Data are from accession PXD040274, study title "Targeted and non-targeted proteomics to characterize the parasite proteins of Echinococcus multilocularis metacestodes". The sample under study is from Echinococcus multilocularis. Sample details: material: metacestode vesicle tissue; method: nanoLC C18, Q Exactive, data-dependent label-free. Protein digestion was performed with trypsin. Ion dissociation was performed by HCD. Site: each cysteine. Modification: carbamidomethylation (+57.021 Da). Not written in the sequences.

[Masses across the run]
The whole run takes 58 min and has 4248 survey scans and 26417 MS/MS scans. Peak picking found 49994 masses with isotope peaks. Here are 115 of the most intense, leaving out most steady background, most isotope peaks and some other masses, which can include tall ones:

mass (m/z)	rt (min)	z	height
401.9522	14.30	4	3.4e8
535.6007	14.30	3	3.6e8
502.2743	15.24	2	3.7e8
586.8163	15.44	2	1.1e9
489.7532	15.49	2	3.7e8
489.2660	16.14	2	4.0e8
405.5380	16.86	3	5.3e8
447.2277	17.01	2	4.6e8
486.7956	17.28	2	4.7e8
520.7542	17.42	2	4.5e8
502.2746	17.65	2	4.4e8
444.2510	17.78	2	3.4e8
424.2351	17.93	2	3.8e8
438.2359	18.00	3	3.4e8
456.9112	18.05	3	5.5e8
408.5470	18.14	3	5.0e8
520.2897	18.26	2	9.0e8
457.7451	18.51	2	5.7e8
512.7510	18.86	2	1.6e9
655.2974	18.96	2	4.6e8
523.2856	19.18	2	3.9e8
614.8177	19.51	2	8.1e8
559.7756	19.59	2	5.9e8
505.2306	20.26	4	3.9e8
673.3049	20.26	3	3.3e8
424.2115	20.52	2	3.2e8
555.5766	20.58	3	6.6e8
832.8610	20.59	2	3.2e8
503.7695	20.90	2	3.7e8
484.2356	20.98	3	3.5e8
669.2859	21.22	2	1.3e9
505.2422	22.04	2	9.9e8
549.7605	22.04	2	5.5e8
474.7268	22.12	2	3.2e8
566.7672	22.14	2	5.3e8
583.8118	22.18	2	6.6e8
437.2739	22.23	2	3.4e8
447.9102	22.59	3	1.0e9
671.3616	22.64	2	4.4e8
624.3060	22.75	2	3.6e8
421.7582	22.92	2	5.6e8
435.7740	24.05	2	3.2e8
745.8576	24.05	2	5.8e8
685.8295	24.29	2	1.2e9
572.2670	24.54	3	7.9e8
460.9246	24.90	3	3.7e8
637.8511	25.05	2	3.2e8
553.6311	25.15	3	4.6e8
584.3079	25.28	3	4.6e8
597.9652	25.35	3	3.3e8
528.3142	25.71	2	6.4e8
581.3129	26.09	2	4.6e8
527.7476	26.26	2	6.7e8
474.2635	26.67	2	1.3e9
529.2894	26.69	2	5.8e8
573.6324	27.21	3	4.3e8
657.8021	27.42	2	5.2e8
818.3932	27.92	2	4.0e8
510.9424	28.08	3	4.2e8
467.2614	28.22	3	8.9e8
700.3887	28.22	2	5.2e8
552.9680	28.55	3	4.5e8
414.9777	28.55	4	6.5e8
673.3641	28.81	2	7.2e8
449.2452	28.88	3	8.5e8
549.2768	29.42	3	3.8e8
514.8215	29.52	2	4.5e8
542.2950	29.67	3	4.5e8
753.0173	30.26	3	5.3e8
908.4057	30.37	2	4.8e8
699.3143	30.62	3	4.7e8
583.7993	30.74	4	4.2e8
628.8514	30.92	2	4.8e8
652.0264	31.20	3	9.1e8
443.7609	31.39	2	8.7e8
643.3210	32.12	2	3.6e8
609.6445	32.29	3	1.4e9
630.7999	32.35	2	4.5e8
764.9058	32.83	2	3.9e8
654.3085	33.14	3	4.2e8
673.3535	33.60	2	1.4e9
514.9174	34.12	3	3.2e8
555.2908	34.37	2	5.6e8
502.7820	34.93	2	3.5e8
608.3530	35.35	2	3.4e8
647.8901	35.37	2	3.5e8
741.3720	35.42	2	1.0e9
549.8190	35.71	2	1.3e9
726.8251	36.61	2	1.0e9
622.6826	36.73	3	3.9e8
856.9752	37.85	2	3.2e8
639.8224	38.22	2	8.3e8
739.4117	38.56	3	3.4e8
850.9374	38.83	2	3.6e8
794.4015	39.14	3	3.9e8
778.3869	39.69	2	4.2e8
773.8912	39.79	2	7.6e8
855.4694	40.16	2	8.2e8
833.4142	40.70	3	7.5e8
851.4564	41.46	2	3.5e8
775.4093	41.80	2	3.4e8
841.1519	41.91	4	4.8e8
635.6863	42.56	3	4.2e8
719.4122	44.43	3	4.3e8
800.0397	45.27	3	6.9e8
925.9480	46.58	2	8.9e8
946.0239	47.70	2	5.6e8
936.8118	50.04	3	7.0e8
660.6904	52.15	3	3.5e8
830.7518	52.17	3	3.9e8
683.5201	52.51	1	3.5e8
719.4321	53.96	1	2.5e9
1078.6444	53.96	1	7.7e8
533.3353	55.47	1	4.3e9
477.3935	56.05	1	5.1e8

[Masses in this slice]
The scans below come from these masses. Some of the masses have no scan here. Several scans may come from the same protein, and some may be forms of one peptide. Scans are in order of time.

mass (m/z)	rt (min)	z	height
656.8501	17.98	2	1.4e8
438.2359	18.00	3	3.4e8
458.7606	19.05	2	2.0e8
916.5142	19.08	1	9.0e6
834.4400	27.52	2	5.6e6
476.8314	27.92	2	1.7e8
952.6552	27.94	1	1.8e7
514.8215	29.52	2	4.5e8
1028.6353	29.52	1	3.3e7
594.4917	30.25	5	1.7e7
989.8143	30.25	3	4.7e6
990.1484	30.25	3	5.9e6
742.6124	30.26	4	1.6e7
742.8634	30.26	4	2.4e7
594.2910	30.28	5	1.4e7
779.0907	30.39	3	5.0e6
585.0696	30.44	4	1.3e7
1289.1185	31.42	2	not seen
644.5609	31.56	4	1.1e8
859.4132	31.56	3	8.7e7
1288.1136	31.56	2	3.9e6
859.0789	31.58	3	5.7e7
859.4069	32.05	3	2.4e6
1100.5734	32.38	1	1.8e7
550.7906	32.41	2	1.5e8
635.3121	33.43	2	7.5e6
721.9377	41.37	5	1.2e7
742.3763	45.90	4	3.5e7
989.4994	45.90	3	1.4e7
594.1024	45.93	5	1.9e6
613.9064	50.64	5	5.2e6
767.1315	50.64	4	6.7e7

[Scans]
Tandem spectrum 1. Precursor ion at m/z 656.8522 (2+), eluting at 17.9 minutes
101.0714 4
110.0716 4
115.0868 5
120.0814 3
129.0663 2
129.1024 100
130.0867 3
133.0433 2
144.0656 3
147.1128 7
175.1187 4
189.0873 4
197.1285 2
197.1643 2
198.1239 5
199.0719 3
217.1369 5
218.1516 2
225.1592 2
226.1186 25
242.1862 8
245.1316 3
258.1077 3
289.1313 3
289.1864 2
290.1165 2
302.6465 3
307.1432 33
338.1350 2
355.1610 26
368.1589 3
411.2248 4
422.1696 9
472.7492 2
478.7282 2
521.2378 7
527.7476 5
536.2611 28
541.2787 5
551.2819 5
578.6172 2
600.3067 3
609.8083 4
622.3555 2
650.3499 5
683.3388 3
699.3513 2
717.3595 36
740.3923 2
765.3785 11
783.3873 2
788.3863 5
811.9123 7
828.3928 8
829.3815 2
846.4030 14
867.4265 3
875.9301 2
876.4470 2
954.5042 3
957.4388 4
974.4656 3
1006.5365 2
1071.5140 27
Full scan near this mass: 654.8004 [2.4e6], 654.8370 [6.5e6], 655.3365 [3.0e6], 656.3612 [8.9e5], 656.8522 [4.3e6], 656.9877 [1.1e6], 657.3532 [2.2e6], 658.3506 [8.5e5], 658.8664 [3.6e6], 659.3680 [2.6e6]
Plausible peptides:
#1 LKPQEPVVDCK | 0.99
Protein: transketolase (EmuJ_000103100, A0A077RCQ5)
Matched peaks: 101.0714 = imm Q, 129.1024 = y1-18, 130.0867 = y1-17, 133.0433 = imm C(cam), 147.1128 = y1, 197.1285 = PV internal, 198.1239 = PQ-28 internal, 225.1592 = b2-17, 226.1186 = PQ internal, 242.1862 = b2, 258.1077 = QE internal, 289.1313 = y2-18, 290.1165 = y2-17, 307.1432 = y2, 355.1610 = PQE internal, 411.2248 = PVVD internal, 422.1696 = y3, 478.7282 = y8-18^2, 521.2378 = y4, 527.7476 = y9-17^2, 536.2611 = y9^2, 551.2819 = PQEPV internal, 600.3067 = y10^2, 650.3499 = PQEPVV internal, 699.3513 = y6-18, 717.3595 = y6, 828.3928 = y7-18, 829.3815 = y7-17, 846.4030 = y7, 957.4388 = y8-17, 974.4656 = y8, 1071.5140 = y9

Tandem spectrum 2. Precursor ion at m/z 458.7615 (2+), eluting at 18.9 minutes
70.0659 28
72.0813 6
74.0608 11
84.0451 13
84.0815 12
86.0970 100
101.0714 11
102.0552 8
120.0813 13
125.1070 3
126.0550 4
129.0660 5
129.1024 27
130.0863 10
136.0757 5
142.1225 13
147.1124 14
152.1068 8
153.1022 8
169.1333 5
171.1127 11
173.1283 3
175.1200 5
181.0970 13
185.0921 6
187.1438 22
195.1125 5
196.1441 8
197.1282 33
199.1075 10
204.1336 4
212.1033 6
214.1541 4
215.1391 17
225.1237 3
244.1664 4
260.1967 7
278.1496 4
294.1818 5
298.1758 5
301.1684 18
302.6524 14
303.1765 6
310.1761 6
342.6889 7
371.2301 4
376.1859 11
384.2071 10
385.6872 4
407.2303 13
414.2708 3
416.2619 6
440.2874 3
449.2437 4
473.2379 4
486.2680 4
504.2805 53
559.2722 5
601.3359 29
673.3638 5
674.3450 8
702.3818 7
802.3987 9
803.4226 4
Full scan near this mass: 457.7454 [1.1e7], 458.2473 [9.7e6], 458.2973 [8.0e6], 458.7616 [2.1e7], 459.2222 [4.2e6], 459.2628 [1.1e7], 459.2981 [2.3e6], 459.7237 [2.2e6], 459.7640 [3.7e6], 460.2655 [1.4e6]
Plausible peptides:
#1 LTTPPPYK | 0.99
Protein: transketolase (EmuJ_000103100, A0A077RCQ5)
Matched peaks: 70.0659 = imm P, 74.0608 = imm T, 84.0815 = imm K-17, 86.0970 = imm L/I, 129.1024 = y1-18, 130.0863 = y1-17, 136.0757 = imm Y, 147.1124 = y1, 171.1127 = TP-28 internal, 181.0970 = TP-18 internal, 187.1438 = a2, 195.1125 = PP internal, 197.1282 = b2-18, 199.1075 = TP internal, 215.1391 = b2, 298.1758 = b3-18, 301.1684 = y5^2, 310.1761 = y2, 342.6889 = y6-18^2, 407.2303 = y3, 486.2680 = y4-18, 504.2805 = y4, 601.3359 = y5, 702.3818 = y6, 803.4226 = y7

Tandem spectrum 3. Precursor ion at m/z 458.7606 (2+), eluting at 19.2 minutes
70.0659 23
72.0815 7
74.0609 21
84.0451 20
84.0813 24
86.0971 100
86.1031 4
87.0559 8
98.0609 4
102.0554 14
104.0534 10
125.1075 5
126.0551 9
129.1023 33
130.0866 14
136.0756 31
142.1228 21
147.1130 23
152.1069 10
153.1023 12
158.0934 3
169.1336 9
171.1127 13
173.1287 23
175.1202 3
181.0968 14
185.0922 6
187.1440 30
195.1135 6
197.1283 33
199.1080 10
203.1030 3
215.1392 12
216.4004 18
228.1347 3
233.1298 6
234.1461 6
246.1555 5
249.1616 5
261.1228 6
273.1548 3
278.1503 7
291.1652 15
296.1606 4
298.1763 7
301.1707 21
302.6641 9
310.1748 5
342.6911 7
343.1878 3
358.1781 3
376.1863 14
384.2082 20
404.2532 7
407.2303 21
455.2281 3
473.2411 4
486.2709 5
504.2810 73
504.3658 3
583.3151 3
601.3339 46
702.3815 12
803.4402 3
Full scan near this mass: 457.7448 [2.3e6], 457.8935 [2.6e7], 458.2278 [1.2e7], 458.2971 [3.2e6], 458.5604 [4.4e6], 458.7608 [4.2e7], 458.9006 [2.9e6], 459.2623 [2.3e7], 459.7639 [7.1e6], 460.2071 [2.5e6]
Same precursor as scan 2 and at about the same time. Recurring here: that scan's b2, y1, y2, y3, y4, y5, y5^2 and y6.
Plausible peptides:
#1 LTTPPPYK | 0.99
Protein: transketolase (EmuJ_000103100, A0A077RCQ5)
Matched peaks: 70.0659 = imm P, 74.0609 = imm T, 84.0813 = imm K-17, 86.0971 = imm L/I, 129.1023 = y1-18, 130.0866 = y1-17, 136.0756 = imm Y, 147.1130 = y1, 171.1127 = TP-28 internal, 181.0968 = TP-18 internal, 185.0922 = TT-18 internal, 187.1440 = a2, 195.1135 = PP internal, 197.1283 = b2-18, 199.1080 = TP internal, 203.1030 = TT internal, 215.1392 = b2, 233.1298 = PY-28 internal, 261.1228 = PY internal, 278.1503 = TPP-18 internal, 296.1606 = TPP internal, 298.1763 = b3-18, 301.1707 = y5^2, 310.1748 = y2, 342.6911 = y6-18^2, 358.1781 = PPY internal, 407.2303 = y3, 455.2281 = PPPY internal, 486.2709 = y4-18, 504.2810 = y4, 601.3339 = y5, 702.3815 = y6

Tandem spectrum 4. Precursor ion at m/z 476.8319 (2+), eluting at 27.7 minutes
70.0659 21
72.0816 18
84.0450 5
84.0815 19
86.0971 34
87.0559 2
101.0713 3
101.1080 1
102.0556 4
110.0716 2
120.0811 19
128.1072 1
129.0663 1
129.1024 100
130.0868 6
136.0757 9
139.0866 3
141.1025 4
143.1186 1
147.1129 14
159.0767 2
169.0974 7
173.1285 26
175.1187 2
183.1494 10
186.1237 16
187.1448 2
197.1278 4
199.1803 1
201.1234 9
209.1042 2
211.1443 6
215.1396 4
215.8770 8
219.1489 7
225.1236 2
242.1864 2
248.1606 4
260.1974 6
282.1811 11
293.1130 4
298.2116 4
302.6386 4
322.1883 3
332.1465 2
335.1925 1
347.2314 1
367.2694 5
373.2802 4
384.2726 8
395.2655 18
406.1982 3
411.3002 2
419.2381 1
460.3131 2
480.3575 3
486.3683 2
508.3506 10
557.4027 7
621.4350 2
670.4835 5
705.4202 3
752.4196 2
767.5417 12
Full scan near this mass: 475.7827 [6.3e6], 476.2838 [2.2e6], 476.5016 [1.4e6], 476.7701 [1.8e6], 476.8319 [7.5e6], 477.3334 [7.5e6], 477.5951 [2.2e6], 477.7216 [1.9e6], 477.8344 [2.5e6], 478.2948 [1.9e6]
Plausible peptides:
#1 GKPLALILK | 0.99
Protein: transketolase (EmuJ_000103100, A0A077RCQ5)
Matched peaks: 70.0659 = imm P, 84.0815 = imm K-17, 86.0971 = imm L/I, 101.1080 = imm K, 129.1024 = y1-18, 130.0868 = y1-17, 147.1129 = y1, 169.0974 = b2-17, 186.1237 = b2, 242.1864 = y2-18, 260.1974 = y2, 282.1811 = b6-17^2, 298.2116 = LAL internal, 347.2314 = b7^2, 373.2802 = y3, 384.2726 = y7^2, 395.2655 = b8-17^2, 411.3002 = LALI internal, 486.3683 = y4, 508.3506 = PLALI internal, 557.4027 = y5, 621.4350 = PLALIL internal, 670.4835 = y6, 767.5417 = y7

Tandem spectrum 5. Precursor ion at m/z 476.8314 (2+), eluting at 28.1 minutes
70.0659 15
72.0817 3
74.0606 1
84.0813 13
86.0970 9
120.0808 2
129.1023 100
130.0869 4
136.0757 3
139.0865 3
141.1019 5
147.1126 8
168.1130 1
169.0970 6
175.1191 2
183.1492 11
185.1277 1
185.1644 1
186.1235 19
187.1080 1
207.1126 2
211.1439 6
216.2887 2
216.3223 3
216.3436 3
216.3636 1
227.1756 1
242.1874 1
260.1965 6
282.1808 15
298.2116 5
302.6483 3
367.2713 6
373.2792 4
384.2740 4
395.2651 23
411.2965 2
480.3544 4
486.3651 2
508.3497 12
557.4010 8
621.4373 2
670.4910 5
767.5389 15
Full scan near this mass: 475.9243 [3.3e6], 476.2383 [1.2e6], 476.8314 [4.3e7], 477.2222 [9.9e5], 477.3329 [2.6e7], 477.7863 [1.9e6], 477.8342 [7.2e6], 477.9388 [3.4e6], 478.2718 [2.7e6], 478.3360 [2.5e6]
Same precursor as scan 4 and at about the same time. Shared peaks include scan 4's y1, y2, y3, y4, y5, y6, y7 and y7^2.
Plausible peptides:
#1 GKPLALILK | 0.99
Protein: transketolase (EmuJ_000103100, A0A077RCQ5)
Matched peaks: 70.0659 = imm P, 84.0813 = imm K-17, 86.0970 = imm L/I, 129.1023 = y1-18, 130.0869 = y1-17, 147.1126 = y1, 168.1130 = b2-18, 169.0970 = b2-17, 183.1492 = PL-28 internal, 185.1277 = LA internal, 186.1235 = b2, 211.1439 = PL internal, 227.1756 = LI internal, 242.1874 = y2-18, 260.1965 = y2, 282.1808 = b6-17^2, 298.2116 = LAL internal, 373.2792 = y3, 384.2740 = y7^2, 395.2651 = b8-17^2, 411.2965 = LALI internal, 486.3651 = y4, 508.3497 = PLALI internal, 557.4010 = y5, 621.4373 = PLALIL internal, 670.4910 = y6, 767.5389 = y7

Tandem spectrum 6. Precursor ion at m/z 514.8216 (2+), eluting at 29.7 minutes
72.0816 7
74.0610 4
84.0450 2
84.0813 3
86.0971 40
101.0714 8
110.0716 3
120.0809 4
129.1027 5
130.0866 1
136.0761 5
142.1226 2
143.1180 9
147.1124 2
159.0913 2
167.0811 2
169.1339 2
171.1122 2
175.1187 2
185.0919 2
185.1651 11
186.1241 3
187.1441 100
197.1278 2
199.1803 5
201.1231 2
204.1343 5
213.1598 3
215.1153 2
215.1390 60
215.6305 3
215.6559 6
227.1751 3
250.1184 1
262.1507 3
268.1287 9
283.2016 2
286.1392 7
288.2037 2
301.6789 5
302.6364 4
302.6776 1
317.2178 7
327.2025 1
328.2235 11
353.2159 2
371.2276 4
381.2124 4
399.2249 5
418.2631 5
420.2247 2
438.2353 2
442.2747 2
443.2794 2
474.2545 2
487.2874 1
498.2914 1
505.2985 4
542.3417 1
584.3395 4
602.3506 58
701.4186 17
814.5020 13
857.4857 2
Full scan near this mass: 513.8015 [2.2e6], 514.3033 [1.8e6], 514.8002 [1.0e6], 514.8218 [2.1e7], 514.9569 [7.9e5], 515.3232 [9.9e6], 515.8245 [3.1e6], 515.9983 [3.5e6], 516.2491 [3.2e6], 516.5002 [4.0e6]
Plausible peptides:
#1 TLIVPSTLGK | 0.99
Protein: transketolase (EmuJ_000103100, A0A077RCQ5)
Matched peaks: 72.0816 = imm V, 74.0610 = a1, 84.0813 = imm K-17, 86.0971 = imm L/I, 129.1027 = y1-18, 130.0866 = y1-17, 143.1180 = LG-28 internal, 147.1124 = y1, 167.0811 = PS-18 internal, 171.1122 = LG internal, 185.0919 = PS internal, 185.1651 = IV-28 internal, 186.1241 = y2-18, 187.1441 = a2, 197.1278 = b2-18, 199.1803 = LI-28 internal, 204.1343 = y2, 213.1598 = IV internal, 215.1390 = b2, 227.1751 = LI internal, 268.1287 = PST-18 internal, 286.1392 = PST internal, 301.6789 = y6^2, 317.2178 = y3, 328.2235 = b3, 399.2249 = PSTL internal, 418.2631 = y4, 487.2874 = y5-18, 505.2985 = y5, 584.3395 = y6-18, 602.3506 = y6, 701.4186 = y7, 814.5020 = y8

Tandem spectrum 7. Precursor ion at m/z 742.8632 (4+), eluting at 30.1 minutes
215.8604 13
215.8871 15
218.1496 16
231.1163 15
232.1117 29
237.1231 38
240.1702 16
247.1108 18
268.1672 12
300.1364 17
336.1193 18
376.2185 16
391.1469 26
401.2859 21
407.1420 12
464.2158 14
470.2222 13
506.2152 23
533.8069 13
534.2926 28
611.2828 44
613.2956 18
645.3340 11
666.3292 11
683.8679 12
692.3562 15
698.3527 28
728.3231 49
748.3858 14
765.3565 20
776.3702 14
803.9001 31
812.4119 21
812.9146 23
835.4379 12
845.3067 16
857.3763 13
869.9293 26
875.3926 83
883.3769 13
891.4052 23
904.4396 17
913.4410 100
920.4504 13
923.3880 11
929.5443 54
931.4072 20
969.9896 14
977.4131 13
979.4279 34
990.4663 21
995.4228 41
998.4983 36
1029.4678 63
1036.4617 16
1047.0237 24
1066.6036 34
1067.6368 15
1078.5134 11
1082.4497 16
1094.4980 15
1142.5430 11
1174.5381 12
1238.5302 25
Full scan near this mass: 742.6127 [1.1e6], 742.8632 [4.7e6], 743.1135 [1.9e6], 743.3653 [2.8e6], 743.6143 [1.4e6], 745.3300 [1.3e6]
Plausible peptides:
#1 TYKGYDFPGISDQENWHGKPLGTSAAK at M+1 | 0.99
Protein: transketolase (EmuJ_000103100, A0A077RCQ5)
Matched peaks: 218.1496 = y2, 237.1231 = a2, 247.1108 = b2-18, 268.1672 = PGI internal, 336.1193 = GYD internal, 376.2185 = y4, 464.2158 = KGYD internal, 470.2222 = PGISD internal, 533.8069 = y11^2, 534.2926 = y6, 613.2956 = b5, 683.8679 = y13^2, 698.3527 = y20^3, 728.3231 = b6, 748.3858 = y14^2, 803.9001 = y15-17^2, 812.4119 = y15^2, 812.9146 = y15^2 isotope, 857.3763 = b7-18, 869.9293 = y16^2, 875.3926 = b7, 904.4396 = y17-18^2, 913.4410 = y17^2, 929.5443 = y10, 969.9896 = y18^2, 998.4983 = y19^2, 1029.4678 = b9, 1047.0237 = y20^2, 1066.6036 = y11, 1142.5430 = b10

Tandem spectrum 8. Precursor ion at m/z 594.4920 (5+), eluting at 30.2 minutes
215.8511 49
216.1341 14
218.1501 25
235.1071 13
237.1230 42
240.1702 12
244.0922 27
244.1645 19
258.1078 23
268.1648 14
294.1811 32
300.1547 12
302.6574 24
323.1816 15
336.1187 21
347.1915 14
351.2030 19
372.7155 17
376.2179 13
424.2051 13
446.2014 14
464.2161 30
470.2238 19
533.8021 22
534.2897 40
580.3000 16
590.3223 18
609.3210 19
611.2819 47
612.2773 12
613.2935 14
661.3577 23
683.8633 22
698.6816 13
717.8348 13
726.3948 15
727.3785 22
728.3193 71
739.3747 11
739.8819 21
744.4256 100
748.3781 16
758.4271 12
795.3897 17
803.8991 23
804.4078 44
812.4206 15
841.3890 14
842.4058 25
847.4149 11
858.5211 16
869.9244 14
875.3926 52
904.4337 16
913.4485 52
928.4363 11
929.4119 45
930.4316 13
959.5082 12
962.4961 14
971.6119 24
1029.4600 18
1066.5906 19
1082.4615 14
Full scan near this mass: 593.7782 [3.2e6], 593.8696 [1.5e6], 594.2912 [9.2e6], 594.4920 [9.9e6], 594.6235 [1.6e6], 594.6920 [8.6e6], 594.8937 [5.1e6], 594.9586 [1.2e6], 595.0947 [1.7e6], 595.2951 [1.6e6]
Plausible peptides:
#1 TYKGYDFPGISDQENWHGKPLGTSAAK at M+1 | 0.99
Protein: transketolase (EmuJ_000103100, A0A077RCQ5)
Matched peaks: 218.1501 = y2, 237.1230 = a2, 244.0922 = DQ internal, 258.1078 = QE internal, 268.1648 = PGI internal, 323.1816 = HGK internal, 336.1187 = GYD internal, 372.7155 = y8^2, 376.2179 = y4, 464.2161 = KGYD internal, 470.2238 = PGISD internal, 533.8021 = y11^2, 534.2897 = y6, 613.2935 = b5, 683.8633 = y13^2, 728.3193 = b6, 739.3747 = y14-18^2, 739.8819 = y14-17^2, 744.4256 = y8, 748.3781 = y14^2, 803.8991 = y15-17^2, 804.4078 = y15-17^2 isotope, 812.4206 = y15^2, 869.9244 = y16^2, 875.3926 = b7, 904.4337 = y17-18^2, 913.4485 = y17^2, 1029.4600 = b9, 1066.5906 = y11

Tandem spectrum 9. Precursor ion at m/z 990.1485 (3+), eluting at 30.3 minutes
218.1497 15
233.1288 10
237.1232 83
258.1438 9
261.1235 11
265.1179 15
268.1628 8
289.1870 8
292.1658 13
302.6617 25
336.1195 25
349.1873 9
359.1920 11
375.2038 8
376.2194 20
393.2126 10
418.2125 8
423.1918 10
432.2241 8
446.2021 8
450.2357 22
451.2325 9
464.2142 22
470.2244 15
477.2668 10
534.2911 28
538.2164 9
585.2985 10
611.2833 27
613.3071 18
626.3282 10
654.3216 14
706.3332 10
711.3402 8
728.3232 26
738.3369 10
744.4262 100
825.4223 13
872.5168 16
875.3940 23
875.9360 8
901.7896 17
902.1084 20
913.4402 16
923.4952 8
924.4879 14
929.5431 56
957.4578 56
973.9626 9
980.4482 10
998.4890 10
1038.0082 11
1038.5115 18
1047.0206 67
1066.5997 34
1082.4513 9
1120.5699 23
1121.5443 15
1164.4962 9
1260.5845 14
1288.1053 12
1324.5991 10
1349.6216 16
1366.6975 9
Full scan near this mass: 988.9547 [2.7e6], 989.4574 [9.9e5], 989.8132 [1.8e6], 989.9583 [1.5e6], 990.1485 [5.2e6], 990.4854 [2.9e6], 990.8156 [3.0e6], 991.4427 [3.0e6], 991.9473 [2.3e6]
Plausible peptides:
#1 TYKGYDFPGISDQENWHGKPLGTSAAK at M+1 | 0.99
Protein: transketolase (EmuJ_000103100, A0A077RCQ5)
Matched peaks: 218.1497 = y2, 237.1232 = a2, 258.1438 = GIS internal, 265.1179 = b2, 289.1870 = y3, 292.1658 = YK internal, 336.1195 = GYD internal, 349.1873 = YKG internal, 359.1920 = y4-17, 375.2038 = b3-18, 376.2194 = y4, 393.2126 = b3, 432.2241 = b4-18, 450.2357 = b4, 464.2142 = KGYD internal, 470.2244 = PGISD internal, 477.2668 = y5, 534.2911 = y6, 585.2985 = a5, 613.3071 = b5, 728.3232 = b6, 744.4262 = y8, 872.5168 = y9, 875.3940 = b7, 913.4402 = y17^2, 929.5431 = y10, 998.4890 = y19^2, 1038.0082 = y20-18^2, 1038.5115 = y20-17^2, 1047.0206 = y20^2, 1066.5997 = y11, 1120.5699 = y21^2, 1288.1053 = y24^2

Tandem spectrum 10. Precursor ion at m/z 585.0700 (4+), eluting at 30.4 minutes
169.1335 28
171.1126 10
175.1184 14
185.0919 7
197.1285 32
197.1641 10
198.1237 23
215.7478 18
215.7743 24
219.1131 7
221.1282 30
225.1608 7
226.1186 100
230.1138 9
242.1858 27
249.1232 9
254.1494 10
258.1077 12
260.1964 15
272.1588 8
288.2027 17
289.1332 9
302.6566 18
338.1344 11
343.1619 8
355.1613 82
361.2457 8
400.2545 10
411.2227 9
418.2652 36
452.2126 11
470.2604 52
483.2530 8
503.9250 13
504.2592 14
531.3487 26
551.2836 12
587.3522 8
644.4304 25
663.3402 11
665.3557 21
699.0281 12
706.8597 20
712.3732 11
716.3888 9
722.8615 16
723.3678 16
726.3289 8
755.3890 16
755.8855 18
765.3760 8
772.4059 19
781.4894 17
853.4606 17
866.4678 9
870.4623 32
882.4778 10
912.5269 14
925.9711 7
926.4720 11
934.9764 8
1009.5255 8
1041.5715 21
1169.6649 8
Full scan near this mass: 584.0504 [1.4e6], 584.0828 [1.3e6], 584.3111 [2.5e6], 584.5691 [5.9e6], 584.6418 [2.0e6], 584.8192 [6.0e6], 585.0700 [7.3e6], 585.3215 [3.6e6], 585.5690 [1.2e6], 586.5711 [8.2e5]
Plausible peptides:
#1 LKPQEPVVDCKEMHLIGTLK at M+2 | 0.99
Protein: transketolase (EmuJ_000103100, A0A077RCQ5)
Matched peaks: 225.1608 = b2-17, 242.1858 = b2, 254.1494 = IGT-18 internal, 260.1964 = y2, 272.1588 = IGT internal, 355.1613 = PQE internal, 361.2457 = y3, 400.2545 = y4-18, 411.2227 = PVVD internal, 418.2652 = y4, 452.2126 = PQEP internal, 483.2530 = KPQE internal, 531.3487 = y5, 551.2836 = PQEPV internal, 644.4304 = y6, 665.3557 = y11^2, 712.3732 = b12^2, 722.8615 = y12^2, 723.3678 = y12^2 isotope, 772.4059 = y13^2, 781.4894 = y7, 870.4623 = y15^2, 912.5269 = y8, 925.9711 = y16-18^2, 926.4720 = y16-17^2, 934.9764 = y16^2, 1041.5715 = y9, 1169.6649 = y10

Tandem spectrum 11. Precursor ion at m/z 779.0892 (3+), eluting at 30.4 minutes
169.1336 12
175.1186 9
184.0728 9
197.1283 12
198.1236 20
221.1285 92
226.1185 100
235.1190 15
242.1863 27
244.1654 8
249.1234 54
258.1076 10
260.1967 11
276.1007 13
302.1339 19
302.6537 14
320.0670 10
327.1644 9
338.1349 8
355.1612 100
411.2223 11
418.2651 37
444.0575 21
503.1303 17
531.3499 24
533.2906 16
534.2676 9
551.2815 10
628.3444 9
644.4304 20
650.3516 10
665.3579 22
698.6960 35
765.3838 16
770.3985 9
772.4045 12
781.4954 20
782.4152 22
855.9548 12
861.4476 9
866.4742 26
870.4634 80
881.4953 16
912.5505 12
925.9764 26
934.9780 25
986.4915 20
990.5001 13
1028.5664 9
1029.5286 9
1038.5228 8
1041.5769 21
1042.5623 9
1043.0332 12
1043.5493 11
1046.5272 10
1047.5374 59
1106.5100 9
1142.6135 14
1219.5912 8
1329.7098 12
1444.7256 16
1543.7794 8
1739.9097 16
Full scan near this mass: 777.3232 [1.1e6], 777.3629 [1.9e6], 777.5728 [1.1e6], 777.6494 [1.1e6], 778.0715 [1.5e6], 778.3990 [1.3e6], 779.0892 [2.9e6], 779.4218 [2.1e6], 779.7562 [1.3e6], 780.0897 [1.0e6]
Compared with scan 1, the neutral mass is about 1022.56 Da heavier. The peaks in common include scan 1's b2. Moved by the same mass, divided by the ion's charge: that scan's y2 to 1329.7098 (y11 here), y3 to 1444.7256 (y12 here), y4 to 1543.7794 (y13 here), y6 to 1739.9097 (y15 here), y9^2 to 1047.5374 (y18^2 here).
Plausible peptides:
#1 LKPQEPVVDCKEMHLIGTLK | 0.99
Protein: transketolase (EmuJ_000103100, A0A077RCQ5)
Matched peaks: 242.1863 = b2, 260.1967 = y2, 355.1612 = PQE internal, 411.2223 = PVVD internal, 418.2651 = y4, 531.3499 = y5, 551.2815 = PQEPV internal, 644.4304 = y6, 650.3516 = PQEPVV internal, 665.3579 = y11^2, 698.6960 = y18^3, 772.4045 = y13^2, 781.4954 = y7, 861.4476 = y15-18^2, 870.4634 = y15^2, 912.5505 = y8, 925.9764 = y16-18^2, 934.9780 = y16^2, 990.5001 = y17-17^2, 1029.5286 = b18-18^2, 1038.5228 = b18^2, 1041.5769 = y9, 1047.5374 = y18^2, 1329.7098 = y11, 1444.7256 = y12, 1543.7794 = y13, 1739.9097 = y15

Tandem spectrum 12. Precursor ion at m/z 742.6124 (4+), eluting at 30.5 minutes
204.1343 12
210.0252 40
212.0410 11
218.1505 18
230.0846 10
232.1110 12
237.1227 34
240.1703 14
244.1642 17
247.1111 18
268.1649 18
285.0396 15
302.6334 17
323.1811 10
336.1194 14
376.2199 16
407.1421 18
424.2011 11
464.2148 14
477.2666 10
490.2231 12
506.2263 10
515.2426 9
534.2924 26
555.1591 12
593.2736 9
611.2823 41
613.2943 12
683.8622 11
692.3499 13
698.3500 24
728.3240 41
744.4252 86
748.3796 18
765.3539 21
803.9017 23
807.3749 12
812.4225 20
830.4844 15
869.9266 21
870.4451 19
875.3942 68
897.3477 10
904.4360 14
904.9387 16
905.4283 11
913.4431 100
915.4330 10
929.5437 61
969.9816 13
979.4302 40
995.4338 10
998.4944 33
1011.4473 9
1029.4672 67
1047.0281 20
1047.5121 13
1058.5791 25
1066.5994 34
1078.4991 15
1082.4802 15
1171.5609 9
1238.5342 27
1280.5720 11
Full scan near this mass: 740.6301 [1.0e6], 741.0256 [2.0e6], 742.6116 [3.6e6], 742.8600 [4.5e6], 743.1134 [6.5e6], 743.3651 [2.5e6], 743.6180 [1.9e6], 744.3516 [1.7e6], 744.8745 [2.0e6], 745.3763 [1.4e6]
Plausible peptides:
#1 TYKGYDFPGISDQENWHGKPLGTSAAK | 0.99
Protein: transketolase (EmuJ_000103100, A0A077RCQ5)
Matched peaks: 218.1505 = y2, 237.1227 = a2, 247.1111 = b2-18, 268.1649 = PGI internal, 323.1811 = HGK internal, 336.1194 = GYD internal, 376.2199 = y4, 464.2148 = KGYD internal, 477.2666 = y5, 506.2263 = b9-18^2, 515.2426 = b9^2, 534.2924 = y6, 613.2943 = b5, 683.8622 = y13^2, 698.3500 = y20^3, 728.3240 = b6, 744.4252 = y8, 748.3796 = y14^2, 803.9017 = y15-17^2, 812.4225 = y15^2, 869.9266 = y16^2, 875.3942 = b7, 904.4360 = y17-18^2, 904.9387 = y17-17^2, 913.4431 = y17^2, 929.5437 = y10, 969.9816 = y18^2, 998.4944 = y19^2, 1011.4473 = b9-18, 1029.4672 = b9, 1047.0281 = y20^2, 1066.5994 = y11

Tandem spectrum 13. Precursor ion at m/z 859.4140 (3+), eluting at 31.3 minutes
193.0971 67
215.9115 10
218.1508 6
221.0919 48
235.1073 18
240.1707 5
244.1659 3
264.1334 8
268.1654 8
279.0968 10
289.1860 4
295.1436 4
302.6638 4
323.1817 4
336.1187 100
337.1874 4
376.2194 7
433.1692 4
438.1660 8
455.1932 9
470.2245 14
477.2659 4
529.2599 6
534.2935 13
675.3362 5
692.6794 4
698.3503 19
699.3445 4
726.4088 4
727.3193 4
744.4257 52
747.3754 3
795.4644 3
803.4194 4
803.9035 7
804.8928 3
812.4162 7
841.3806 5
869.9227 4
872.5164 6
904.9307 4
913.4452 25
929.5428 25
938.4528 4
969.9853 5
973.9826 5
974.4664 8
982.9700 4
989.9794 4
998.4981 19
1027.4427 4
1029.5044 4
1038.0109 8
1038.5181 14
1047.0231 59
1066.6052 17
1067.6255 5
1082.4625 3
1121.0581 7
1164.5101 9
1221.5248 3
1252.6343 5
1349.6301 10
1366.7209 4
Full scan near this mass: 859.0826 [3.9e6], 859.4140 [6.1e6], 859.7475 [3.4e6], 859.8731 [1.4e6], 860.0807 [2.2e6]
Plausible peptides:
#1 GYDFPGISDQENWHGKPLGTSAAK at M+1 | 0.99
Protein: transketolase (EmuJ_000103100, A0A077RCQ5)
Matched peaks: 193.0971 = a2, 218.1508 = y2, 221.0919 = b2, 268.1654 = PGI internal, 279.0968 = YD internal, 289.1860 = y3, 323.1817 = HGK internal, 336.1187 = b3, 376.2194 = y4, 470.2245 = PGISD internal, 477.2659 = y5, 534.2935 = y6, 726.4088 = y8-18, 744.4257 = y8, 747.3754 = y21^3, 803.9035 = y15-17^2, 812.4162 = y15^2, 869.9227 = y16^2, 872.5164 = y9, 904.9307 = y17-17^2, 913.4452 = y17^2, 929.5428 = y10, 969.9853 = y18^2, 989.9794 = y19-17^2, 998.4981 = y19^2, 1038.0109 = y20-18^2, 1038.5181 = y20-17^2, 1047.0231 = y20^2, 1066.6052 = y11, 1366.7209 = y13

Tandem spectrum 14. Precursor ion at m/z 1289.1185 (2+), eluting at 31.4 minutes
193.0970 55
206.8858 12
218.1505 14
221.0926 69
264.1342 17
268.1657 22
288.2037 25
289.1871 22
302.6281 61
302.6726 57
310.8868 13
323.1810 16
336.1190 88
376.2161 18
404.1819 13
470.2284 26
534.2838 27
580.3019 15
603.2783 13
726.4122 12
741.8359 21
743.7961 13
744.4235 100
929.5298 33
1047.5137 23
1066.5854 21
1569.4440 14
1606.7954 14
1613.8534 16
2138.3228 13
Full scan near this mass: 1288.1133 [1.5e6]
Plausible peptides:
#1 GYDFPGISDQENWHGKPLGTSAAK at M+2 | 0.85
Protein: transketolase (EmuJ_000103100, A0A077RCQ5)
Matched peaks: 193.0970 = a2, 218.1505 = y2, 221.0926 = b2, 268.1657 = PGI internal, 289.1871 = y3, 323.1810 = HGK internal, 336.1190 = b3, 376.2161 = y4, 534.2838 = y6, 726.4122 = y8-18, 744.4235 = y8, 929.5298 = y10, 1066.5854 = y11, 1606.7954 = y15-17

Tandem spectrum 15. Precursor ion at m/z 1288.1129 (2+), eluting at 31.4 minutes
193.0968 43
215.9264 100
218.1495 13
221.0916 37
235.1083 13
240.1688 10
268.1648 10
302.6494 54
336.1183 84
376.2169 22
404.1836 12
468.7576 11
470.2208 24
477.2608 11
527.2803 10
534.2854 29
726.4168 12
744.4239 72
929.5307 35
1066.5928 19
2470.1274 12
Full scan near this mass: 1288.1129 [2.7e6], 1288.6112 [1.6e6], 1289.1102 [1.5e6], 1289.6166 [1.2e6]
Compared with scan 12, this peptide measures about 392.21 Da lighter. Recurring here: that scan's y2, y4, y5, y6, y8, y10 and y11. Moved by the same mass: that scan's b5 to 221.0916 (b2 here), b6 to 336.1183 (b3 here).
Plausible peptides:
#1 GYDFPGISDQENWHGKPLGTSAAK | 0.90
Protein: transketolase (EmuJ_000103100, A0A077RCQ5)
Matched peaks: 193.0968 = a2, 218.1495 = y2, 221.0916 = b2, 268.1648 = PGI internal, 336.1183 = b3, 376.2169 = y4, 470.2208 = PGISD internal, 477.2608 = y5, 527.2803 = PLGTSA internal, 534.2854 = y6, 726.4168 = y8-18, 744.4239 = y8, 929.5307 = y10, 1066.5928 = y11

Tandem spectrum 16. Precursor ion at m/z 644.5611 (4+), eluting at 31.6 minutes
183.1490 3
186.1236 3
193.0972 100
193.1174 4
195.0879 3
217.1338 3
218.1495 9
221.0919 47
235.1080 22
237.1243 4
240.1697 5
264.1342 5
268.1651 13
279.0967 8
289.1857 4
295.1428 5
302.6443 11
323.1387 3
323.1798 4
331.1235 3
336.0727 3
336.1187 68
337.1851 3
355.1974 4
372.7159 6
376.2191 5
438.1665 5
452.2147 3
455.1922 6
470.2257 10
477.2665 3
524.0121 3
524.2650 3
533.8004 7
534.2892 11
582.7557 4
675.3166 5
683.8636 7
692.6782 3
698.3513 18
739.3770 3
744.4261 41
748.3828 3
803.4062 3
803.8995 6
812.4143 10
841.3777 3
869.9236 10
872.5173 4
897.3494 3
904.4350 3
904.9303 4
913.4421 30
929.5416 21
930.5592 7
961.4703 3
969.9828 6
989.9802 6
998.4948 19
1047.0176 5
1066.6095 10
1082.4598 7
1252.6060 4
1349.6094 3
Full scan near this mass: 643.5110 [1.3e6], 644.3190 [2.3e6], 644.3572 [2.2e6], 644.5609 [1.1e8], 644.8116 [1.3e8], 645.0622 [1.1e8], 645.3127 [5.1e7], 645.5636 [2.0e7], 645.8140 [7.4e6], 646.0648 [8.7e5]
Same neutral mass as scan 15, in a different charge state and at about the same time. The peaks in common include scan 15's b3, y2, y4, y5, y6, y8, y10 and y11.
Plausible peptides:
#1 GYDFPGISDQENWHGKPLGTSAAK | 0.99
Protein: transketolase (EmuJ_000103100, A0A077RCQ5)
Matched peaks: 186.1236 = GK internal, 193.0972 = a2, 195.0879 = HG internal, 218.1495 = y2, 221.0919 = b2, 268.1651 = PGI internal, 279.0967 = YD internal, 289.1857 = y3, 323.1798 = HGK internal, 331.1235 = SDQ internal, 336.1187 = b3, 355.1974 = PGIS internal, 372.7159 = y8^2, 376.2191 = y4, 470.2257 = PGISD internal, 477.2665 = y5, 533.8004 = y11^2, 534.2892 = y6, 683.8636 = y13^2, 698.3513 = y20^3, 739.3770 = y14-18^2, 744.4261 = y8, 748.3828 = y14^2, 803.4062 = y15-18^2, 803.8995 = y15-17^2, 812.4143 = y15^2, 869.9236 = y16^2, 872.5173 = y9, 904.4350 = y17-18^2, 904.9303 = y17-17^2, 913.4421 = y17^2, 929.5416 = y10, 961.4703 = y18-17^2, 969.9828 = y18^2, 989.9802 = y19-17^2, 998.4948 = y19^2, 1047.0176 = y20^2, 1066.6095 = y11

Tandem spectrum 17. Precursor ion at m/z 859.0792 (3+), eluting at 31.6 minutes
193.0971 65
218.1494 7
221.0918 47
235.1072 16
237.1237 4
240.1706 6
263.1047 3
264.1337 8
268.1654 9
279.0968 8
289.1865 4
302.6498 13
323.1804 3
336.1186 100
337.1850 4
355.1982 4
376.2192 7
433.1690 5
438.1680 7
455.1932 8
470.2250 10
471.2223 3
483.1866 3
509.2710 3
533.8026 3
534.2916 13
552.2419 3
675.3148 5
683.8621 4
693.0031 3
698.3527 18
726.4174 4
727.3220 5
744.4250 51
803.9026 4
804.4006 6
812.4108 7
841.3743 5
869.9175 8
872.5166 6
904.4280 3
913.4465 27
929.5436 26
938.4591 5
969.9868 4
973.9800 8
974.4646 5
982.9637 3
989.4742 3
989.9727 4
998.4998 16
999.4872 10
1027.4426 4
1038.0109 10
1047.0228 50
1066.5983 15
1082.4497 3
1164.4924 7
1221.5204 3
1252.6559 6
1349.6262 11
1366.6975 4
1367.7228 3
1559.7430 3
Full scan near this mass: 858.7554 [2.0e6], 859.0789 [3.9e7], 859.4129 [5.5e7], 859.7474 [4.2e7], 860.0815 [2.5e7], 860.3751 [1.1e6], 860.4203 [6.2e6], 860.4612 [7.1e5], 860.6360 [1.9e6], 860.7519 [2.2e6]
The same neutral mass as scan 16, in a different charge state and at about the same time. Recurring here: scan 16's y11^2, y13^2, y15^2, y16^2, y17^2, y18^2, y19^2 and y20^2.
Plausible peptides:
#1 GYDFPGISDQENWHGKPLGTSAAK | 0.99
Protein: transketolase (EmuJ_000103100, A0A077RCQ5)
Matched peaks: 193.0971 = a2, 218.1494 = y2, 221.0918 = b2, 235.1072 = DF-28 internal, 263.1047 = DF internal, 268.1654 = PGI internal, 279.0968 = YD internal, 289.1865 = y3, 323.1804 = HGK internal, 336.1186 = b3, 355.1982 = PGIS internal, 376.2192 = y4, 455.1932 = a4, 470.2250 = PGISD internal, 483.1866 = b4, 533.8026 = y11^2, 534.2916 = y6, 683.8621 = y13^2, 726.4174 = y8-18, 744.4250 = y8, 803.9026 = y15-17^2, 804.4006 = y15-17^2 isotope, 812.4108 = y15^2, 869.9175 = y16^2, 872.5166 = y9, 904.4280 = y17-18^2, 913.4465 = y17^2, 929.5436 = y10, 969.9868 = y18^2, 989.9727 = y19-17^2, 998.4998 = y19^2, 1038.0109 = y20-18^2, 1047.0228 = y20^2, 1066.5983 = y11

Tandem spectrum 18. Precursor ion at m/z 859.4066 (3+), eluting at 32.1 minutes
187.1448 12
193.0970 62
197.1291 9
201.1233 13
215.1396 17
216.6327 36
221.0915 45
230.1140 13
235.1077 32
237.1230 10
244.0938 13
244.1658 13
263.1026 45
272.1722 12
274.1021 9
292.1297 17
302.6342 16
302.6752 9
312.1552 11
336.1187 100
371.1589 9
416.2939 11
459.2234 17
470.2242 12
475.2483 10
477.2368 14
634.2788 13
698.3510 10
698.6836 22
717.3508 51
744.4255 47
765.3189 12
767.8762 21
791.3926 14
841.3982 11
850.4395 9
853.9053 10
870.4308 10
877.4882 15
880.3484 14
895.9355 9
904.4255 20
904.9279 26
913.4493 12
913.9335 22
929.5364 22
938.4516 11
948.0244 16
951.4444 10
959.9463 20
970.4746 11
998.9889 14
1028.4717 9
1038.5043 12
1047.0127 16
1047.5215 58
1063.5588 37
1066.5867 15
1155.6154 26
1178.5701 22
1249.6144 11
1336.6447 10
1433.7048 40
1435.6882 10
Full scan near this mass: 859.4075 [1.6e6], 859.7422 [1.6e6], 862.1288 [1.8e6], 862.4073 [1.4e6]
Relative to scan 17, the neutral mass is about 0.98 Da heavier. Shared peaks include scan 17's b2, b3, y8, y10 and y11. Moved by the same mass, divided by the ion's charge: that scan's y17^2 to 913.9335, y18^2 to 970.4746, y19^2 to 998.9889, y20^2 to 1047.5215.
Plausible peptides:
#1 GYDFPGISDQEN(+0.98)WHGKPLGTSAAK | 0.60
#2 GYDFPGISDQ(+0.98)ENWHGKPLGTSAAK | 0.30
Protein: transketolase (EmuJ_000103100, A0A077RCQ5)
Matched peaks (first sequence): 193.0970 = a2, 201.1233 = y2-17, 221.0915 = b2, 230.1140 = SAA internal, 336.1187 = b3, 470.2242 = PGISD internal, 744.4255 = y8, 870.4308 = y16^2, 904.9279 = y17-18^2, 913.9335 = y17^2, 929.5364 = y10, 970.4746 = y18^2, 998.9889 = y19^2, 1038.5043 = y20-18^2, 1047.5215 = y20^2, 1066.5867 = y11, 1178.5701 = y22^2
Further peaks fit a co-eluting peptide: FDLTYQTGDTPSADGECSTILKR (3+, m/z 859.07): 263.1026 = b2, 477.2368 = b4, 877.4882 = y7, 1063.5588 = y9, 1249.6144 = y11, 1336.6447 = y12, 1433.7048 = y13

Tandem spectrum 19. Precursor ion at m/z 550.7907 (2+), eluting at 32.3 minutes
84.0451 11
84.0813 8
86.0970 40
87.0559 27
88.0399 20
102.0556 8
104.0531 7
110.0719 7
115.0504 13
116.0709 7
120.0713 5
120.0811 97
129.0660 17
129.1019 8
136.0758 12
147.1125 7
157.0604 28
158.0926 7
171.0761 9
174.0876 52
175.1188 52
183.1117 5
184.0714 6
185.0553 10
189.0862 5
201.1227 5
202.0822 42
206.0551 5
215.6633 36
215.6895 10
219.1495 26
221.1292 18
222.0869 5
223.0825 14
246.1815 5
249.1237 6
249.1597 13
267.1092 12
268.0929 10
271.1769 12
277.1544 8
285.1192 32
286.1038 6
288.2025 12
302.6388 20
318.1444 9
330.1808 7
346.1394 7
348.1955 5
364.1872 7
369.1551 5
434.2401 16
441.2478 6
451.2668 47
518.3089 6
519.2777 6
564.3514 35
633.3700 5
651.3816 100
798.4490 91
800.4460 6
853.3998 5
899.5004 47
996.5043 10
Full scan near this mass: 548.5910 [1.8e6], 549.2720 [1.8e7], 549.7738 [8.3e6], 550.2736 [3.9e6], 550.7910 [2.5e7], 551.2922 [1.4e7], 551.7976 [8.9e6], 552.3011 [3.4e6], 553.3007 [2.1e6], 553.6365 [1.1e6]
Plausible peptides:
#1 NSTFSIYLR | 0.99
Protein: transketolase (EmuJ_000103100, A0A077RCQ5)
Matched peaks: 86.0970 = imm L/I, 87.0559 = a1, 120.0811 = imm F, 136.0758 = imm Y, 158.0926 = y1-17, 171.0761 = ST-18 internal, 174.0876 = a2, 175.1188 = y1, 183.1117 = SI-18 internal, 184.0714 = b2-18, 185.0553 = b2-17, 189.0862 = ST internal, 201.1227 = SI internal, 202.0822 = b2, 221.1292 = TF-28 internal, 249.1237 = TF internal, 249.1597 = IY-28 internal, 271.1769 = y2-17, 277.1544 = IY internal, 285.1192 = b3-18, 286.1038 = b3-17, 288.2025 = y2, 364.1872 = SIY internal, 434.2401 = y3-17, 441.2478 = y7-18^2, 451.2668 = y3, 564.3514 = y4, 633.3700 = y5-18, 651.3816 = y5, 798.4490 = y6, 899.5004 = y7

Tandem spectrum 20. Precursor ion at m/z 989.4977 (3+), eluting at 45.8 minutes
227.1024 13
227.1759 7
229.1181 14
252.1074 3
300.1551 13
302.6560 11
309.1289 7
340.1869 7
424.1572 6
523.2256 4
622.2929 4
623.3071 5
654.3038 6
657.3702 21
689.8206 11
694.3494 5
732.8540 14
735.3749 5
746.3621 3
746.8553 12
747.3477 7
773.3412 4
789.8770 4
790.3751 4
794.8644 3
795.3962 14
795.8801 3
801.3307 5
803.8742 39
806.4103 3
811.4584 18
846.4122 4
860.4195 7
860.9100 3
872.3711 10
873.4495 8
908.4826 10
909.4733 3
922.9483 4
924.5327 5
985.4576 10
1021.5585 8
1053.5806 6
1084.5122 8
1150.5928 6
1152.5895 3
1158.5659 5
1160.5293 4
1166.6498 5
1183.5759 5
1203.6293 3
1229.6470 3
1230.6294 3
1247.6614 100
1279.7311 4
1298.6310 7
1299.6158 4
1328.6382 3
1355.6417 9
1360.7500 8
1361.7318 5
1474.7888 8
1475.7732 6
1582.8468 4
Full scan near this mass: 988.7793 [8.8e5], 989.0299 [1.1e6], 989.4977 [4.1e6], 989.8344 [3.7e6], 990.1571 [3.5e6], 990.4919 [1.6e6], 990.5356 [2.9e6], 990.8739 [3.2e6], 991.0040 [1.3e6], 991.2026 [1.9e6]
Plausible peptides:
#1 VEAFGCHAIVVDGHNIPELLTAFETAR | 0.99
Protein: transketolase (EmuJ_000103100, A0A077RCQ5)
Matched peaks: 227.1024 = PE internal, 227.1759 = LL internal, 229.1181 = b2, 252.1074 = HN internal, 300.1551 = b3, 309.1289 = GHN internal, 340.1869 = IPE internal, 424.1572 = DGHN internal, 623.3071 = y5, 694.3494 = y6, 746.8553 = b14^2, 773.3412 = a7, 794.8644 = b15-18^2, 795.3962 = y7, 801.3307 = b7, 803.8742 = b15^2, 860.4195 = b16^2, 872.3711 = b8, 908.4826 = y8, 985.4576 = b9, 1021.5585 = y9, 1084.5122 = b10, 1150.5928 = y10, 1183.5759 = b11, 1229.6470 = y11-18, 1230.6294 = y11-17, 1247.6614 = y11, 1298.6310 = b12, 1355.6417 = b13, 1360.7500 = y12, 1474.7888 = y13

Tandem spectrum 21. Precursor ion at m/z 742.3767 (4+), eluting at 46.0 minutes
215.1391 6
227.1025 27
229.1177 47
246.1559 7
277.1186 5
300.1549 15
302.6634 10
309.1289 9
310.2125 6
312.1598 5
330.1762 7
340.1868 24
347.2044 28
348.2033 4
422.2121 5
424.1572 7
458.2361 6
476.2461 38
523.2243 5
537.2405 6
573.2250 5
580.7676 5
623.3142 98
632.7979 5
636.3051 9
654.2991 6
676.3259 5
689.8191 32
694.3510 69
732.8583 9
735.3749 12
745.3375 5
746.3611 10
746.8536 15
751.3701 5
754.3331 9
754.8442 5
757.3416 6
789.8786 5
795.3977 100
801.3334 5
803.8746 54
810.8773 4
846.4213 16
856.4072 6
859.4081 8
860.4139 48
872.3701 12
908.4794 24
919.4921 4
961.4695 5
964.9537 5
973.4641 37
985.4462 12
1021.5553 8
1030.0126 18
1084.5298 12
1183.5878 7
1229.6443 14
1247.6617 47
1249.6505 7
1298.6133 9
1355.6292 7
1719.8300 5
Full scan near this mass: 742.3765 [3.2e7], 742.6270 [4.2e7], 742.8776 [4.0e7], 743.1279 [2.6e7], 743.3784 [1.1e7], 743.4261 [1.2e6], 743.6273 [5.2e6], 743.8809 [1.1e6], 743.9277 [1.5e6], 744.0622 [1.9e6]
Same neutral mass as scan 20, at another charge and at about the same time. The peaks in common include scan 20's b15^2, b16^2, y5, y6, y7, y8, y9 and y11.
Plausible peptides:
#1 VEAFGCHAIVVDGHNIPELLTAFETAR | 0.99
Protein: transketolase (EmuJ_000103100, A0A077RCQ5)
Matched peaks: 215.1391 = LT internal, 227.1025 = PE internal, 229.1177 = b2, 246.1559 = y2, 277.1186 = FE internal, 300.1549 = b3, 309.1289 = GHN internal, 312.1598 = y5^2, 330.1762 = y3-17, 340.1868 = IPE internal, 347.2044 = y3, 422.2121 = GHNI internal, 424.1572 = DGHN internal, 458.2361 = y4-18, 476.2461 = y4, 623.3142 = y5, 694.3510 = y6, 746.8536 = b14^2, 795.3977 = y7, 801.3334 = b7, 803.8746 = b15^2, 860.4139 = b16^2, 872.3701 = b8, 908.4794 = y8, 964.9537 = b18-17^2, 973.4641 = b18^2, 985.4462 = b9, 1021.5553 = y9, 1030.0126 = b19^2, 1084.5298 = b10, 1183.5878 = b11, 1229.6443 = y11-18, 1247.6617 = y11, 1298.6133 = b12, 1355.6292 = b13, 1719.8300 = b16

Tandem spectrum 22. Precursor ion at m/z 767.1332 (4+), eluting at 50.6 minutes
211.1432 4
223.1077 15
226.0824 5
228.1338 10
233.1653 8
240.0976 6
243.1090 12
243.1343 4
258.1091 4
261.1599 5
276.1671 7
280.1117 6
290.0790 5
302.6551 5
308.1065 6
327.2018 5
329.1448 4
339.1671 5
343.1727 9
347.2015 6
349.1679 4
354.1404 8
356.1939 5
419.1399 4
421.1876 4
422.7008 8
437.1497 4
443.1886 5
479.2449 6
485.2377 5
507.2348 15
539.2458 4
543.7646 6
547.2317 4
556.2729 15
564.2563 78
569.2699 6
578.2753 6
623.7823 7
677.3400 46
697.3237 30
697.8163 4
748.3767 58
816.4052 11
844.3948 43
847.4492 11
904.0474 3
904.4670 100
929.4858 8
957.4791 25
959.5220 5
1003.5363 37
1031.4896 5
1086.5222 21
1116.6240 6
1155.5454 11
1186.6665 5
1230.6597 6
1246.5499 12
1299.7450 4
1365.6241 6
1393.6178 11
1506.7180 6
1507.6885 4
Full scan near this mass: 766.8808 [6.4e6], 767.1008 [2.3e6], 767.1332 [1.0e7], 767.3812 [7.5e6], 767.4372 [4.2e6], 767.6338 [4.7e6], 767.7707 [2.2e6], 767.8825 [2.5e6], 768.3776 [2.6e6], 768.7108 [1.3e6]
Plausible peptides:
#1 DARPEQFIECFIAEQNLVGVAIGCATR at M+1 | 0.99
Protein: transketolase (EmuJ_000103100, A0A077RCQ5)
Matched peaks: 228.1338 = NL internal, 233.1653 = FI-28 internal, 240.0976 = EQ-18 internal, 243.1090 = QN internal, 243.1343 = IE internal, 258.1091 = EQ internal, 261.1599 = FI internal, 276.1671 = y2, 280.1117 = CF-28 internal, 290.0790 = EC internal, 308.1065 = CF internal, 327.2018 = NLV internal, 329.1448 = AEQ internal, 343.1727 = b3, 347.2015 = y3, 349.1679 = b6^2, 356.1939 = QNL internal, 419.1399 = ECF-18 internal, 421.1876 = CFI internal, 422.7008 = b7^2, 437.1497 = ECF internal, 443.1886 = AEQN internal, 479.2449 = b8^2, 485.2377 = EQNL internal, 507.2348 = y4, 543.7646 = b9^2, 547.2317 = y5-17, 564.2563 = y5, 569.2699 = b5, 623.7823 = b10^2, 677.3400 = y6, 697.3237 = b6, 748.3767 = y7, 816.4052 = a7, 844.3948 = b7, 847.4492 = y8, 904.4670 = y9, 929.4858 = a8, 957.4791 = b8, 1003.5363 = y10, 1031.4896 = b17^2, 1086.5222 = b9, 1116.6240 = y11, 1230.6597 = y12, 1246.5499 = b10, 1365.6241 = a11, 1393.6178 = b11, 1506.7180 = b12

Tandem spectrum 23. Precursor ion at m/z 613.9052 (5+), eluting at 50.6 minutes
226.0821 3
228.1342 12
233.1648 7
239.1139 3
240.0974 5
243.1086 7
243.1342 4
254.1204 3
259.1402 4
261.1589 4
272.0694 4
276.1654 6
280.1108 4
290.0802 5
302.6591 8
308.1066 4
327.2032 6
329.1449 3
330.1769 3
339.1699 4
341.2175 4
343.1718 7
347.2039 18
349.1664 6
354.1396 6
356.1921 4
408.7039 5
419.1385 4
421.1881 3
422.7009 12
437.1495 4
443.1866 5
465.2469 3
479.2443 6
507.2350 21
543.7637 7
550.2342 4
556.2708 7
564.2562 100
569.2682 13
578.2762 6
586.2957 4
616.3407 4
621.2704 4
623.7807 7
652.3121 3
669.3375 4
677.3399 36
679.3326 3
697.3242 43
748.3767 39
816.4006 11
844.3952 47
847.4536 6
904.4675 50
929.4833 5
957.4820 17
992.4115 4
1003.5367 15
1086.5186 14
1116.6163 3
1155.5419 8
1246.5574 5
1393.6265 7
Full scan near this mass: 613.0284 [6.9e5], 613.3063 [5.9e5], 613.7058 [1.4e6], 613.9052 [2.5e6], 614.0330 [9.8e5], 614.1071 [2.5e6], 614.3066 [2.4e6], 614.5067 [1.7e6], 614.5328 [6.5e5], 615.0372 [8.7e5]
Plausible peptides:
#1 DARPEQFIECFIAEQNLVGVAIGCATR at M+1 | 0.95
Protein: transketolase (EmuJ_000103100, A0A077RCQ5)
Matched peaks: 228.1342 = NL internal, 233.1648 = FI-28 internal, 243.1086 = QN internal, 243.1342 = IE internal, 254.1204 = y4^2, 259.1402 = y2-17, 261.1589 = FI internal, 272.0694 = EC-18 internal, 276.1654 = y2, 280.1108 = CF-28 internal, 290.0802 = EC internal, 308.1066 = CF internal, 327.2032 = NLV internal, 329.1449 = AEQ internal, 330.1769 = y3-17, 339.1699 = y6^2, 341.2175 = GVAI internal, 343.1718 = b3, 347.2039 = y3, 349.1664 = b6^2, 356.1921 = QNL internal, 419.1385 = ECF-18 internal, 421.1881 = CFI internal, 422.7009 = b7^2, 437.1495 = ECF internal, 443.1866 = AEQN internal, 479.2443 = b8^2, 507.2350 = y4, 543.7637 = b9^2, 550.2342 = FIEC internal, 564.2562 = y5, 569.2682 = b5, 623.7807 = b10^2, 677.3399 = y6, 697.3242 = b6, 748.3767 = y7, 816.4006 = a7, 844.3952 = b7, 847.4536 = y8, 904.4675 = y9, 929.4833 = a8, 957.4820 = b8, 1003.5367 = y10, 1086.5186 = b9, 1116.6163 = y11, 1246.5574 = b10, 1393.6265 = b11

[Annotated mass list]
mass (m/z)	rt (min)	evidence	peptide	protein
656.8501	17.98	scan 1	LKPQEPVVDCK	transketolase (A0A077RCQ5)
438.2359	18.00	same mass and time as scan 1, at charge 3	LKPQEPVVDCK	transketolase (A0A077RCQ5)
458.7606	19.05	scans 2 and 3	LTTPPPYK	transketolase (A0A077RCQ5)
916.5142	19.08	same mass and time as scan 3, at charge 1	LTTPPPYK	transketolase (A0A077RCQ5)
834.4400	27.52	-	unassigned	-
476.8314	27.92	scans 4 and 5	GKPLALILK	transketolase (A0A077RCQ5)
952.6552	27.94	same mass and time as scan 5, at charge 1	GKPLALILK	transketolase (A0A077RCQ5)
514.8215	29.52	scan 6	TLIVPSTLGK	transketolase (A0A077RCQ5)
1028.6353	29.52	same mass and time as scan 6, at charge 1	TLIVPSTLGK	transketolase (A0A077RCQ5)
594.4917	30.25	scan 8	TYKGYDFPGISDQENWHGKPLGTSAAK at M+1	transketolase (A0A077RCQ5)
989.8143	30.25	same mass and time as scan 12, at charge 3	TYKGYDFPGISDQENWHGKPLGTSAAK	transketolase (A0A077RCQ5)
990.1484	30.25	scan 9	TYKGYDFPGISDQENWHGKPLGTSAAK at M+1	transketolase (A0A077RCQ5)
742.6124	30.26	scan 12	TYKGYDFPGISDQENWHGKPLGTSAAK	transketolase (A0A077RCQ5)
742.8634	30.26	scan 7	TYKGYDFPGISDQENWHGKPLGTSAAK at M+1	transketolase (A0A077RCQ5)
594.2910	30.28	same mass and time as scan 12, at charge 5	TYKGYDFPGISDQENWHGKPLGTSAAK	transketolase (A0A077RCQ5)
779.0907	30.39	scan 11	LKPQEPVVDCKEMHLIGTLK	transketolase (A0A077RCQ5)
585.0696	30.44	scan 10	LKPQEPVVDCKEMHLIGTLK at M+2	transketolase (A0A077RCQ5)
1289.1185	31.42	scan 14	GYDFPGISDQENWHGKPLGTSAAK at M+2	transketolase (A0A077RCQ5)
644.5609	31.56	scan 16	GYDFPGISDQENWHGKPLGTSAAK	transketolase (A0A077RCQ5)
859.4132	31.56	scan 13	GYDFPGISDQENWHGKPLGTSAAK at M+1	transketolase (A0A077RCQ5)
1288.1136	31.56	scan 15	GYDFPGISDQENWHGKPLGTSAAK	transketolase (A0A077RCQ5)
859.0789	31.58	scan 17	GYDFPGISDQENWHGKPLGTSAAK	transketolase (A0A077RCQ5)
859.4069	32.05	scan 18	GYDFPGISDQEN(+0.98)WHGKPLGTSAAK (site uncertain)	transketolase (A0A077RCQ5)
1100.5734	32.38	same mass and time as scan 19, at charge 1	NSTFSIYLR	transketolase (A0A077RCQ5)
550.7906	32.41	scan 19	NSTFSIYLR	transketolase (A0A077RCQ5)
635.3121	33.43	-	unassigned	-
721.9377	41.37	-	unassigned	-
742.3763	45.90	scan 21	VEAFGCHAIVVDGHNIPELLTAFETAR	transketolase (A0A077RCQ5)
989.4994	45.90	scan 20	VEAFGCHAIVVDGHNIPELLTAFETAR	transketolase (A0A077RCQ5)
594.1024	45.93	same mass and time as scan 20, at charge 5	VEAFGCHAIVVDGHNIPELLTAFETAR	transketolase (A0A077RCQ5)
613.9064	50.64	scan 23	DARPEQFIECFIAEQNLVGVAIGCATR at M+1	transketolase (A0A077RCQ5)
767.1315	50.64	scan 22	DARPEQFIECFIAEQNLVGVAIGCATR at M+1	transketolase (A0A077RCQ5)

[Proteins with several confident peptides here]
- Scans 1, 2, 3, 4, 5, 6, 7, 8, 9, 10, 11, 12, 13, 14, 15, 16, 17, 18, 19, 20, 21, 22 and 23: 10 peptides of transketolase (EmuJ_000103100, A0A077RCQ5). These scans cover residues 199-225, 229-264, 272-309 and 343-378 of its 625 residues.